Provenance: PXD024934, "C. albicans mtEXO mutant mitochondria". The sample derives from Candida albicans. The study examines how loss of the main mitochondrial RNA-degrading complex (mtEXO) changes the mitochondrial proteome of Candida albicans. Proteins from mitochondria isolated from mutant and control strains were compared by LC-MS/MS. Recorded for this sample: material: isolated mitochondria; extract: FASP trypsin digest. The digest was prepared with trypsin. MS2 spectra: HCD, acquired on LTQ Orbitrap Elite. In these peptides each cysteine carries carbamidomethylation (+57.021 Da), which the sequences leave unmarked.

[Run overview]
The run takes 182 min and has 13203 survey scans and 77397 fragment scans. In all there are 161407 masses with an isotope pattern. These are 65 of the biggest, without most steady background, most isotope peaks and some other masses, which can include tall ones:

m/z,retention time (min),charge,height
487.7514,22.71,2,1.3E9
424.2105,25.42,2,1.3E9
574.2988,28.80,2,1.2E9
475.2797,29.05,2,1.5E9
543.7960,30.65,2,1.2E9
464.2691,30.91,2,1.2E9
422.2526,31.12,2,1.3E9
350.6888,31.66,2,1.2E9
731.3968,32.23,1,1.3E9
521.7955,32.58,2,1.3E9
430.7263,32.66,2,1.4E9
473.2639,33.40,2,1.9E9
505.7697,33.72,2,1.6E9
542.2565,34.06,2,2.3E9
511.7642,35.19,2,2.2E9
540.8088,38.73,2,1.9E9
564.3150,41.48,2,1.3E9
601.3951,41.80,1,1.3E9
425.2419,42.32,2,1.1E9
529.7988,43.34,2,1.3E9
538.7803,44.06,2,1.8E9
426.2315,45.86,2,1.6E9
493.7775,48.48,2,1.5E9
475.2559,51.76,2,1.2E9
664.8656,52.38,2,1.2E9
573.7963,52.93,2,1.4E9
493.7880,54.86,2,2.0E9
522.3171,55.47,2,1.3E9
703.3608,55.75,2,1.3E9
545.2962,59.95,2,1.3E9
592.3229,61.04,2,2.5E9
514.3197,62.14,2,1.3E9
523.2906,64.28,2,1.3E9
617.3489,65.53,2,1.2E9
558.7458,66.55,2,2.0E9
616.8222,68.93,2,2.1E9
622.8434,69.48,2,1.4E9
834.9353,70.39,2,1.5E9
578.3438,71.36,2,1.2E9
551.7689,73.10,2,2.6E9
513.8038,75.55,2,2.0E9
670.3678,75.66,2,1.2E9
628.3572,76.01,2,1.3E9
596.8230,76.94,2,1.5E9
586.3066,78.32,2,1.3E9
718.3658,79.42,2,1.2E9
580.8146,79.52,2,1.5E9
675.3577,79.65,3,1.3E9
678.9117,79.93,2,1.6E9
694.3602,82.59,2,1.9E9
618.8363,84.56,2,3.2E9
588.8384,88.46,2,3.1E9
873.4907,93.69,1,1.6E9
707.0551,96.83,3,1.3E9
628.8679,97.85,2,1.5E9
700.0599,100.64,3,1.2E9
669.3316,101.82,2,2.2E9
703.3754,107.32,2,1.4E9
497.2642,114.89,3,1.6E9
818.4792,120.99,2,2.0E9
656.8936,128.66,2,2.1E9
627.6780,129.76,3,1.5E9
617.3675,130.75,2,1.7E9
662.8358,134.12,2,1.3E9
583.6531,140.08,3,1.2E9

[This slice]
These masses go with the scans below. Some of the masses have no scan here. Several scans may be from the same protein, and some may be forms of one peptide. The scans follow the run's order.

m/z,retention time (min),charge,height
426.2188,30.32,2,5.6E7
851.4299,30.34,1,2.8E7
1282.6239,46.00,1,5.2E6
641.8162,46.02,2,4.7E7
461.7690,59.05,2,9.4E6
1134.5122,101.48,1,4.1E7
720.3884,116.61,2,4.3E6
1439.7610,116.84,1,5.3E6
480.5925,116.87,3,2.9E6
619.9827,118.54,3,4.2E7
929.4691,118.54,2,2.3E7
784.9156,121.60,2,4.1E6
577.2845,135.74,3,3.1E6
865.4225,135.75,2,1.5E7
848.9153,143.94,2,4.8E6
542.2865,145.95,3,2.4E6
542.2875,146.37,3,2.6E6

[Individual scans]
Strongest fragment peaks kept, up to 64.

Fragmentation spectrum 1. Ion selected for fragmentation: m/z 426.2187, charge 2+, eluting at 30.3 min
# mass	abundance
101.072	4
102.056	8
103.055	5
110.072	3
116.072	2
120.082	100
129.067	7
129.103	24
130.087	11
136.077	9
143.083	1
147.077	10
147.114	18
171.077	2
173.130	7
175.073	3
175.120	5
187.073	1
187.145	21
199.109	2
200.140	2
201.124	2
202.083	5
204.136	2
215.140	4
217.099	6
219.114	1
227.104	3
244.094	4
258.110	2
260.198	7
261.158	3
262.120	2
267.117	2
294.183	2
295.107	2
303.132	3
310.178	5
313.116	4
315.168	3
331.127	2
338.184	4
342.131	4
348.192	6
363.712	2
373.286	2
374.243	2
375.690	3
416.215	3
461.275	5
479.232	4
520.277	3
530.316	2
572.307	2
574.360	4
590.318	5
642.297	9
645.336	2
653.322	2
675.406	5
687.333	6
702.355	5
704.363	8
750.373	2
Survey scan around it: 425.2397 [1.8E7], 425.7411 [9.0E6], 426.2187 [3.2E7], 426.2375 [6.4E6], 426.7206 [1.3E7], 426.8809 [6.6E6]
Fragment annotation:
- y1 +K, 147.114
- y2 +L, 260.198
- y3 +N, 374.243
- y4 +S, 461.275
- y5 +E, 590.318
- y6 +N, 704.363
- b2 +FN, 262.120
- y1-H2O, 129.103
- y1-NH3, 130.087
- y5-H2O, 572.307
- y6-NH3, 687.333
- internal SN, 202.083
- internal NE, 244.094
- internal NES-H2O, 313.116
- internal SNL, 315.168
- internal NES, 331.127
- E immonium, 102.056
- F immonium, 120.082
ID: FNESNLK [99%]

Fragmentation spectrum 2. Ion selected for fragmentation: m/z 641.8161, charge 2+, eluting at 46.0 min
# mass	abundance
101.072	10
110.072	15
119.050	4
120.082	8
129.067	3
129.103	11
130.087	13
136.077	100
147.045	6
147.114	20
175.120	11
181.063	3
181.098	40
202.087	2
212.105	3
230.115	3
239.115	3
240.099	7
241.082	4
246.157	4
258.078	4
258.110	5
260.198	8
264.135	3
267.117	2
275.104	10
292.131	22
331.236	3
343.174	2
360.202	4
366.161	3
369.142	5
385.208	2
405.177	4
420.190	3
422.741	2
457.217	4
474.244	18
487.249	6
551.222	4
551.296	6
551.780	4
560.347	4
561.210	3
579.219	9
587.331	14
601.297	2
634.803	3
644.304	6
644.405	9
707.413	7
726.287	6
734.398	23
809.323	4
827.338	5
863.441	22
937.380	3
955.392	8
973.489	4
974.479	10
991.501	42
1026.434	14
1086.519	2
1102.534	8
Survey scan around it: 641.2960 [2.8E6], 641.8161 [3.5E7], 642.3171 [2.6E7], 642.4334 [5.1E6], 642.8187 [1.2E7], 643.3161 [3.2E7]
Fragment annotation:
- y1 +R, 175.120
- y2 +A, 246.157
- y3 +N, 360.202
- y4 +N, 474.244
- y5 +I, 587.331
- y6 +F, 734.398
- y7 +E, 863.441
- y8 +Q, 991.501
- b2 +YQ, 292.131
- b3 +Q, 420.190
- y3-NH3, 343.174
- y4-NH3, 457.217
- y8-H2O, 973.489
- y8-NH3, 974.479
- y8-H2O^2, 487.249
- y9-NH3, 1102.534
- b2-NH3, 275.104
- a2, 264.135
- internal QE-CO, 230.115
- internal QE-H2O, 240.099
- internal QE, 258.110
- internal QEF, 405.177
- Q immonium, 101.072
- F immonium, 120.082
- Y immonium, 136.077
ID: YQQEFINNAR [99%]

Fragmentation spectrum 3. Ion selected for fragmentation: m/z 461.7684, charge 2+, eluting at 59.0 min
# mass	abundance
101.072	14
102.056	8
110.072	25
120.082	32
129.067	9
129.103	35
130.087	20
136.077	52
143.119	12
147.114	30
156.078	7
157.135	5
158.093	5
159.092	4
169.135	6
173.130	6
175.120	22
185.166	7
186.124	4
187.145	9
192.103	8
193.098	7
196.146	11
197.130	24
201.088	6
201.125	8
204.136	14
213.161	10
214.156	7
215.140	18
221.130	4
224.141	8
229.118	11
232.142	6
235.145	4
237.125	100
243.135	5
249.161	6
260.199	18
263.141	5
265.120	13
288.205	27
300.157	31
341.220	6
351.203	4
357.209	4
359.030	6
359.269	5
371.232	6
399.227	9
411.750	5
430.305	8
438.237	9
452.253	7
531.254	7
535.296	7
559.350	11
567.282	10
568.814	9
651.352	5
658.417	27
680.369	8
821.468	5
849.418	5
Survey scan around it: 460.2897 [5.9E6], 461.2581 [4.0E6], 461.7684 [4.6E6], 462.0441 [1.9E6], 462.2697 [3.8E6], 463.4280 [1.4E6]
Fragment annotation:
- y1 +K, 147.114
- y2 +L, 260.199
- y3 +V, 359.269
- y4 +A, 430.305
- y5 +E, 559.350
- y6 +V, 658.417
- b2 +TY, 265.120
- y1-H2O, 129.103
- y1-NH3, 130.087
- a2, 237.125
- internal VEA, 300.157
- internal VEAV, 399.227
- E immonium, 102.056
- Y immonium, 136.077
ID: TYVEAVLK [99%]
Further peaks fit a co-eluting peptide: QLIESFGK (2+), giving y2 204.136, y3 351.203, y4 438.237, y5 567.282, y6 680.369

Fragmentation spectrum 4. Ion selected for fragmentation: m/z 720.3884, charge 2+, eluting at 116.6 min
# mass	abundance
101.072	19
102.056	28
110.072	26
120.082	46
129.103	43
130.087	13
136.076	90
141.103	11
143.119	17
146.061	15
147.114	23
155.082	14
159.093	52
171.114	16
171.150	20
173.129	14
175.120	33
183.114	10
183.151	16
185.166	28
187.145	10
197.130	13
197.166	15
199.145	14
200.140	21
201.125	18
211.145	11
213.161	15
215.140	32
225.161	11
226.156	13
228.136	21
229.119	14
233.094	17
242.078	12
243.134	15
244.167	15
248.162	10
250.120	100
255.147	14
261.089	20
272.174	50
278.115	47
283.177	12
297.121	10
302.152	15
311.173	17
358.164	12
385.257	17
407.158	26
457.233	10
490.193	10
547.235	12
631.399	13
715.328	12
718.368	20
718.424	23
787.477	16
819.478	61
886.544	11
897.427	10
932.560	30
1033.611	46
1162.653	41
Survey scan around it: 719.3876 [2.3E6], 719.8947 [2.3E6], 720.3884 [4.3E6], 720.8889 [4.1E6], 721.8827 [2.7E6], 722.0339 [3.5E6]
Fragment annotation:
- y1 +R, 175.120
- y2 +P, 272.174
- y3 +I, 385.257
- y5 +FV, 631.399
- y6 +S, 718.424
- y7 +T, 819.478
- y8 +L, 932.560
- y9 +T, 1033.611
- y10 +E, 1162.653
- b2 +NY, 278.115
- b3 +E, 407.158
- y2-NH3, 255.147
- b2-NH3, 261.089
- b4-H2O, 490.193
- a2, 250.120
- internal IP-CO, 183.151
- internal VI-CO, 185.166
- internal TL-CO, 187.145
- internal TL-H2O, 197.130
- internal IP, 211.145
- internal VI, 213.161
- internal TL, 215.140
- E immonium, 102.056
- F immonium, 120.082
- Y immonium, 136.076
ID: NYETLTSFVIPR [90%]

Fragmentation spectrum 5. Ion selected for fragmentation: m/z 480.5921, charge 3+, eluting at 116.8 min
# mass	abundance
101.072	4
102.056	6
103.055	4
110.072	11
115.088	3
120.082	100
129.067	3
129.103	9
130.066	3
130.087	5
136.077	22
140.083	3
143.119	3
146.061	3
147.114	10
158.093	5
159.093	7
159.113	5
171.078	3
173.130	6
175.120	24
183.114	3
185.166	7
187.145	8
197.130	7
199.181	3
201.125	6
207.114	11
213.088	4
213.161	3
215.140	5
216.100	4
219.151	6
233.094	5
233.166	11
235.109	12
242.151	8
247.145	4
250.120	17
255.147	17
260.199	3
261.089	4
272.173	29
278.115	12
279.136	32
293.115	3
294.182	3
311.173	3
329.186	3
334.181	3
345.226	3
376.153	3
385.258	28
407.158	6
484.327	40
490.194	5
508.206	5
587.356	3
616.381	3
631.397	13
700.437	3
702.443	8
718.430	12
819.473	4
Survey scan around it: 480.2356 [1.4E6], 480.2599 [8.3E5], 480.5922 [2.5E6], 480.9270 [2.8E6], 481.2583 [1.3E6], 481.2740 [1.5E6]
The same neutral mass as scan 4, at another charge and at about the same time. Recurring here: scan 4's b2, b3, y1, y2, y3, y5, y6 and y7.
Fragment annotation:
- y1 +R, 175.120
- y2 +P, 272.173
- y3 +I, 385.258
- y4 +V, 484.327
- y5 +F, 631.397
- y6 +S, 718.430
- y7 +T, 819.473
- b2 +NY, 278.115
- b3 +E, 407.158
- b4 +T, 508.206
- y1-NH3, 158.093
- y2-NH3, 255.147
- b2-NH3, 261.089
- b4-H2O, 490.194
- a2, 250.120
- internal VI-CO, 185.166
- internal TL-CO, 187.145
- internal TL-H2O, 197.130
- internal SF-CO, 207.114
- internal VI, 213.161
- internal TL, 215.140
- internal FV-CO, 219.151
- internal SF, 235.109
- internal FV, 247.145
- internal YE, 293.115
- internal SFV, 334.181
- E immonium, 102.056
- F immonium, 120.082
- Y immonium, 136.077
ID: NYETLTSFVIPR [99%]

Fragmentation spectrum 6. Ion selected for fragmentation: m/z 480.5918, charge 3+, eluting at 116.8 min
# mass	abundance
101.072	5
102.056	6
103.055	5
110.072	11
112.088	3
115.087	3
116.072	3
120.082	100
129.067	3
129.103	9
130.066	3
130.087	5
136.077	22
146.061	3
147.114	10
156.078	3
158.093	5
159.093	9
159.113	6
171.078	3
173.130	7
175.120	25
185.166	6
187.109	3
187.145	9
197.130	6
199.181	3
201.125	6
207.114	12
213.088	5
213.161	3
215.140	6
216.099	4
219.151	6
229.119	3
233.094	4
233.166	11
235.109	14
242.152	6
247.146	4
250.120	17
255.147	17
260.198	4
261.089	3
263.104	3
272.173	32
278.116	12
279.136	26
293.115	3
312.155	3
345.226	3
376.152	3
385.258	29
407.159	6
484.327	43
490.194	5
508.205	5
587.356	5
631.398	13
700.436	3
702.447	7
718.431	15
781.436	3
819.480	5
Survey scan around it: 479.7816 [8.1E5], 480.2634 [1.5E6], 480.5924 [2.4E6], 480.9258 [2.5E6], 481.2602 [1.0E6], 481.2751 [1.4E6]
The same precursor as scan 5 and at about the same time. The peaks in common include that scan's b4, y1, y2, y3, y4, y5, y6 and y7.
Fragment annotation:
- y1 +R, 175.120
- y2 +P, 272.173
- y3 +I, 385.258
- y4 +V, 484.327
- y5 +F, 631.398
- y6 +S, 718.431
- y7 +T, 819.480
- b2 +NY, 278.116
- b3 +E, 407.159
- b4 +T, 508.205
- y1-NH3, 158.093
- y2-NH3, 255.147
- b2-NH3, 261.089
- b4-H2O, 490.194
- a2, 250.120
- internal VI-CO, 185.166
- internal TL-CO, 187.145
- internal TL-H2O, 197.130
- internal SF-CO, 207.114
- internal VI, 213.161
- internal TL, 215.140
- internal FV-CO, 219.151
- internal SF, 235.109
- internal FV, 247.146
- internal YE, 293.115
- E immonium, 102.056
- R-NH3 immonium, 112.088
- F immonium, 120.082
- Y immonium, 136.077
ID: NYETLTSFVIPR [99%]

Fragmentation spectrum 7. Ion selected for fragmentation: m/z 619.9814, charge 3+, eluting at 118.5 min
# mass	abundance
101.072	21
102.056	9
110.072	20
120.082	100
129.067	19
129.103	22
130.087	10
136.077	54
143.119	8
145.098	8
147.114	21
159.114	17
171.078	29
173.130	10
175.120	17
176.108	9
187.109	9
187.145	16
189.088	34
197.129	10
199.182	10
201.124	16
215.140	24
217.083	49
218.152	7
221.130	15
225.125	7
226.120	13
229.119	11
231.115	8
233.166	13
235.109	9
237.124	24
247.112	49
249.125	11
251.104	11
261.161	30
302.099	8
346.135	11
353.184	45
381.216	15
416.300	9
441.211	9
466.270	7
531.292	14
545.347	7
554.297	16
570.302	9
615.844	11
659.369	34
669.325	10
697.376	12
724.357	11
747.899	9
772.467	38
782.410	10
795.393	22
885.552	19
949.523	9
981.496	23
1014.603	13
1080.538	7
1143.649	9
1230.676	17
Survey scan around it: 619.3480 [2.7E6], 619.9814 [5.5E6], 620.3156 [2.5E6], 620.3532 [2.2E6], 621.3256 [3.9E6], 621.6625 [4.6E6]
Fragment annotation:
- y1 +K, 147.114
- y3 +LR, 416.300
- y4 +E, 545.347
- y6 +LN, 772.467
- y7 +I, 885.552
- y8 +E, 1014.603
- y9 +E, 1143.649
- y10 +S, 1230.676
- y10^2, 615.844
- y11^2 +Y, 697.376
- y12^2 +T, 747.899
- b2 +TD, 217.083
- y1-H2O, 129.103
- y1-NH3, 130.087
- a2, 189.088
- E immonium, 102.056
- F immonium, 120.082
- Y immonium, 136.077
ID: TDFTYSEEILNELRK [99%]

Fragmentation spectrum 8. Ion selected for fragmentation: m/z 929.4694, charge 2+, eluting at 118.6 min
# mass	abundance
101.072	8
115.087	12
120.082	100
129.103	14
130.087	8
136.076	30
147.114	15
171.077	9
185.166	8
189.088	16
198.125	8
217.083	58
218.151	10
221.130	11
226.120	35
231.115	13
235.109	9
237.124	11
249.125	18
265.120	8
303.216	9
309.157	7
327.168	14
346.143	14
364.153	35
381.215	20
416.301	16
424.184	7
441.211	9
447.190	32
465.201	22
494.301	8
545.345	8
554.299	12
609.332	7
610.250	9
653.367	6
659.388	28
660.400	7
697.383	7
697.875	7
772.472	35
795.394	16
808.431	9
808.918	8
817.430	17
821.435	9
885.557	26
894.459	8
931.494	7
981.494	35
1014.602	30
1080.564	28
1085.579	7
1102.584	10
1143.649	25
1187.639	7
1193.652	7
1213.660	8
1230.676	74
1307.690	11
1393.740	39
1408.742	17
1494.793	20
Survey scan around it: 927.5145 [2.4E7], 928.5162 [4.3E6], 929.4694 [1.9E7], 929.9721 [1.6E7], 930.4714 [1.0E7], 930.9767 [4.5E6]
The same neutral mass as scan 7, at another charge and at about the same time. Shared peaks include that scan's y1, y3, y4, y6, y7, y8, y9 and y10.
Fragment annotation:
- y1 +K, 147.114
- y2 +R, 303.216
- y3 +L, 416.301
- y4 +E, 545.345
- y5 +N, 659.388
- y6 +L, 772.472
- y7 +I, 885.557
- y8 +E, 1014.602
- y9 +E, 1143.649
- y10 +S, 1230.676
- y11 +Y, 1393.740
- y12 +T, 1494.793
- y13^2 +F, 821.435
- b2 +TD, 217.083
- b3 +F, 364.153
- b4 +T, 465.201
- y1-H2O, 129.103
- y1-NH3, 130.087
- y10-NH3, 1213.660
- b3-H2O, 346.143
- b4-H2O, 447.190
- b5-H2O, 610.250
- a2, 189.088
- internal FT-CO, 221.130
- internal FT-H2O, 231.115
- internal TY-CO, 237.124
- internal FT, 249.125
- internal TY, 265.120
- F immonium, 120.082
- Y immonium, 136.076
ID: TDFTYSEEILNELRK [99%]

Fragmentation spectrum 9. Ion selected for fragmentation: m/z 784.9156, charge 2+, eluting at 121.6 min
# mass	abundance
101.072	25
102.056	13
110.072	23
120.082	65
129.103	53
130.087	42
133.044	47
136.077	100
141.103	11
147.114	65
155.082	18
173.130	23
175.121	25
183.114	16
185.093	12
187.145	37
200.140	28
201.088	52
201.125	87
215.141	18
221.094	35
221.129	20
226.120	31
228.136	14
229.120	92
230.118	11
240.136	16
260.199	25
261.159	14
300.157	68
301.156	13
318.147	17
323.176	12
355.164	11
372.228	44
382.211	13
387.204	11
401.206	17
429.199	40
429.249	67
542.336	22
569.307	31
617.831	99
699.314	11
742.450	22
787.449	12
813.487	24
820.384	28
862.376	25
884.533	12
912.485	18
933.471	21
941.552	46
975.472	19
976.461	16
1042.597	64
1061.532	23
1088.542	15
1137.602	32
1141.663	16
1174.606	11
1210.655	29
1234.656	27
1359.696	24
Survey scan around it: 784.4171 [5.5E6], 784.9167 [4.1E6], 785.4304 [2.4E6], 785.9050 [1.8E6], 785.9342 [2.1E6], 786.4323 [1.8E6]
Fragment annotation:
- y1 +K, 147.114
- y2 +I, 260.199
- y7, 912.485
- y9 +PQ, 1137.602
- y9^2, 569.307
- y10 +P, 1234.656
- y10^2, 617.831
- b2 +YG, 221.094
- y1-H2O, 129.103
- y1-NH3, 130.087
- internal PPQ, 323.176
- internal PPQFDN, 699.314
- Q immonium, 101.072
- F immonium, 120.082
- Y immonium, 136.077
ID: YGLPPQFDNYLIK as its M+1 isotope [99%]

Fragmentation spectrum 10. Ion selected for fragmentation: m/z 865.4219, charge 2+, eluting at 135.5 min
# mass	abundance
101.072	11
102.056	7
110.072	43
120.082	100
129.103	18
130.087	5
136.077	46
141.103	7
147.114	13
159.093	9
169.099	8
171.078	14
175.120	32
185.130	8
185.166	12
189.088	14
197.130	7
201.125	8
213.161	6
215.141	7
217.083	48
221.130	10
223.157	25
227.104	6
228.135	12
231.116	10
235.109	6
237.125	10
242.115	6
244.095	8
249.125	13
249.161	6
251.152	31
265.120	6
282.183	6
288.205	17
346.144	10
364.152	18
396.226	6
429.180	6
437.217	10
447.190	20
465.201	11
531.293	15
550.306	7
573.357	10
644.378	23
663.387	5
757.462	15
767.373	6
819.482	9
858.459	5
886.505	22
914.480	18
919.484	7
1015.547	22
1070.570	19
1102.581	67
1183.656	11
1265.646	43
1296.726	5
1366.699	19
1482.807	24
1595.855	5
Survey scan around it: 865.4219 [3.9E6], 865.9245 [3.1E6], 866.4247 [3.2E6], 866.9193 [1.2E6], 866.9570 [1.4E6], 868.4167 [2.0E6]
Compared with scan 7, the neutral mass is about 128.09 Da lighter. Shared peaks include that scan's b2. Moved by the same mass: scan 7's y3 to 288.205 (y2 here), y6 to 644.378 (y5 here), y7 to 757.462 (y6 here), y8 to 886.505 (y7 here), y9 to 1015.547 (y8 here).
Fragment annotation:
- y1 +R, 175.120
- y2 +L, 288.205
- y4 +NE, 531.293
- y5 +L, 644.378
- y6 +I, 757.462
- y7 +E, 886.505
- y8 +E, 1015.547
- y9 +S, 1102.581
- y10 +Y, 1265.646
- y11 +T, 1366.699
- b2 +TD, 217.083
- b3 +F, 364.152
- b4 +T, 465.201
- b3-H2O, 346.144
- b4-H2O, 447.190
- a2, 189.088
- internal FT-CO, 221.130
- internal LN, 228.135
- internal FT-H2O, 231.116
- internal TY-CO, 237.125
- internal NE, 244.095
- internal FT, 249.125
- internal TY, 265.120
- E immonium, 102.056
- F immonium, 120.082
- Y immonium, 136.077
ID: TDFTYSEEILNELR [99%]

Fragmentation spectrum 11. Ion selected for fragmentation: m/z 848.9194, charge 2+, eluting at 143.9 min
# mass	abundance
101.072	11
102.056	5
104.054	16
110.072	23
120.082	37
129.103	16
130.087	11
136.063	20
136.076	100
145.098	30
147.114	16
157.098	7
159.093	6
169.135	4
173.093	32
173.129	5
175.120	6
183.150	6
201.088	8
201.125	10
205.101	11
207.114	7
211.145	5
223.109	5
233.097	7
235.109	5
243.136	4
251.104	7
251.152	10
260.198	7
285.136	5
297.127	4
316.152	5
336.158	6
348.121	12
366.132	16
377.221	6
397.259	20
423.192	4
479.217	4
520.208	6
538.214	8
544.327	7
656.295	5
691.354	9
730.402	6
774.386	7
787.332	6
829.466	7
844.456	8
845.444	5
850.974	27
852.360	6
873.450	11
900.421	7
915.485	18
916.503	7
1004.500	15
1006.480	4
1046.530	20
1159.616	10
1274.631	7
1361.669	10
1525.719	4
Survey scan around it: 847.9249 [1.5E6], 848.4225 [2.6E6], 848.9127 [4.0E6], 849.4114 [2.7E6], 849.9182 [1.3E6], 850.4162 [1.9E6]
Fragment annotation:
- y1 +K, 147.114
- y2 +I, 260.198
- y3 +H, 397.259
- y4 +F, 544.327
- y5 +W, 730.402
- y6 +N, 844.456
- y7 +A, 915.485
- y8 +M, 1046.530
- y9 +I, 1159.616
- y10 +D, 1274.631
- y11 +S, 1361.669
- b2 +TA, 173.093
- b3 +Y, 336.158
- b4 +S, 423.192
- b5 +D, 538.214
- y1-H2O, 129.103
- y1-NH3, 130.087
- b5-H2O, 520.208
- a2, 145.098
- internal AY-CO, 207.114
- internal YS-CO, 223.109
- internal AY, 235.109
- internal YS, 251.104
- internal HI, 251.152
- internal FH, 285.136
- internal SDI, 316.152
- internal YSD-H2O, 348.121
- internal YSD, 366.132
- internal YSDI, 479.217
- M immonium, 104.054
- H immonium, 110.072
- F immonium, 120.082
- Y immonium, 136.076
- W immonium, 159.093
ID: TAYSDIMANWFHIK [99%]

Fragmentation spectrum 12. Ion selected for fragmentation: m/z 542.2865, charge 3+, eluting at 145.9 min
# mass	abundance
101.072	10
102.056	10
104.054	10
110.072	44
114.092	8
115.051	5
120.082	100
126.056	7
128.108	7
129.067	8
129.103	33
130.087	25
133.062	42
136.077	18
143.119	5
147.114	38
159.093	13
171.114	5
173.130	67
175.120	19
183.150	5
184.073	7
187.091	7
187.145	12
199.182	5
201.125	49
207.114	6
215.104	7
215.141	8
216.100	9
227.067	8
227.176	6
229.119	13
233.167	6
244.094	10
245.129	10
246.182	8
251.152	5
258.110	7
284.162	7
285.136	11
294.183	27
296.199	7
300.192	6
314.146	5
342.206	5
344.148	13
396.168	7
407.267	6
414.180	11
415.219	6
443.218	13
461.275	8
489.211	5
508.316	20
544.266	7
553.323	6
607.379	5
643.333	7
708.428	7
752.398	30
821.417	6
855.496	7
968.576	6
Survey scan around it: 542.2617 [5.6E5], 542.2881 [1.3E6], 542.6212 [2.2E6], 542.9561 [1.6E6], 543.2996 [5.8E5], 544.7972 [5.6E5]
Fragment annotation:
- y1 +K, 147.114
- y2 +F, 294.183
- y3 +L, 407.267
- y4 +T, 508.316
- y5 +V, 607.379
- y6 +T, 708.428
- y7 +F, 855.496
- y8 +L, 968.576
- y9^2 +H, 553.323
- b2 +DQ, 244.094
- y1-H2O, 129.103
- y1-NH3, 130.087
- b2-NH3, 227.067
- a2, 216.100
- internal EFH-H2O, 396.168
- internal EFH, 414.180
- internal LFTV, 461.275
- Q immonium, 101.072
- E immonium, 102.056
- H immonium, 110.072
- F immonium, 120.082
ID: DQEFHLFTVTLFK [99%]

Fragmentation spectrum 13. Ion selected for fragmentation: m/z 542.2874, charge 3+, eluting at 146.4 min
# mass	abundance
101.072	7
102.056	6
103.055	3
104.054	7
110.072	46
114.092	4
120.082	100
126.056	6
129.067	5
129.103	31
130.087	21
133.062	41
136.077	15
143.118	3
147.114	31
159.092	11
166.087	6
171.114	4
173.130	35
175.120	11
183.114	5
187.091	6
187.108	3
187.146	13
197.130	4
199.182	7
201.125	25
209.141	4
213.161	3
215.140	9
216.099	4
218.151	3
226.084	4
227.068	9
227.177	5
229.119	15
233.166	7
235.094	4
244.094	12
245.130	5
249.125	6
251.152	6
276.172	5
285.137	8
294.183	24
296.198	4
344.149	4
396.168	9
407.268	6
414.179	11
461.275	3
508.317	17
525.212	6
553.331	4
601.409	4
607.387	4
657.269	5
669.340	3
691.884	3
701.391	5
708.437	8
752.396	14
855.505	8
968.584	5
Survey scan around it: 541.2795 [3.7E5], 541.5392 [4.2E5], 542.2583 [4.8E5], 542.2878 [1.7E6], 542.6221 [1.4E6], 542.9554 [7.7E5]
The same precursor as scan 12. The peaks in common include scan 12's y2, y3, y4, y5, y6, y7, y8 and y9^2.
Fragment annotation:
- y1 +K, 147.114
- y2 +F, 294.183
- y3 +L, 407.268
- y4 +T, 508.317
- y5 +V, 607.387
- y6 +T, 708.437
- y7 +F, 855.505
- y8 +L, 968.584
- y9^2 +H, 553.331
- b2 +DQ, 244.094
- b5 +EFH, 657.269
- y1-H2O, 129.103
- y1-NH3, 130.087
- y2-H2O, 276.172
- b2-H2O, 226.084
- b2-NH3, 227.068
- a2, 216.099
- internal TV-CO, 173.130
- internal TV-H2O, 183.114
- internal TL-CO, 187.146
- internal TL-H2O, 197.130
- internal TV, 201.125
- internal TL, 215.140
- internal FT, 249.125
- internal HL, 251.152
- internal FH, 285.137
- internal EFH-H2O, 396.168
- internal EFH, 414.179
- Q immonium, 101.072
- E immonium, 102.056
- H immonium, 110.072
- F immonium, 120.082
ID: DQEFHLFTVTLFK [99%]

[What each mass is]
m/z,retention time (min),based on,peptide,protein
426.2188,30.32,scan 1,FNESNLK,VMA5
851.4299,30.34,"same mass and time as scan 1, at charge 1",FNESNLK,VMA5
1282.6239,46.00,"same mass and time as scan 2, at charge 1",YQQEFINNAR,VMA5
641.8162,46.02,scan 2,YQQEFINNAR,VMA5
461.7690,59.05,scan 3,TYVEAVLK,VMA5
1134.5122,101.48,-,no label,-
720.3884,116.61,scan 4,NYETLTSFVIPR,VMA5
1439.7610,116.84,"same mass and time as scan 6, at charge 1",NYETLTSFVIPR,VMA5
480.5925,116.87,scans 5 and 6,NYETLTSFVIPR,VMA5
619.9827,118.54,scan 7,TDFTYSEEILNELRK,VMA5
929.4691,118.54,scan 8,TDFTYSEEILNELRK,VMA5
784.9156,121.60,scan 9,YGLPPQFDNYLIK as its M+1 isotope,VMA5
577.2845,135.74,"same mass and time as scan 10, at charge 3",TDFTYSEEILNELR,VMA5
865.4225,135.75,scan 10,TDFTYSEEILNELR,VMA5
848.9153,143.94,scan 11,TAYSDIMANWFHIK,VMA5
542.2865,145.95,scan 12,DQEFHLFTVTLFK,VMA5
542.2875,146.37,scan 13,DQEFHLFTVTLFK,VMA5

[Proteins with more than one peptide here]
- Scans 1, 2, 3, 4, 5, 6, 7, 8, 9, 10, 11, 12 and 13: 9 peptides of V-type proton ATPase subunit C (VMA5, Q5A2U9). These scans cover residues 205-216, 224-236, 238-247, 255-269, 291-304 and 308-335 of its 388 residues.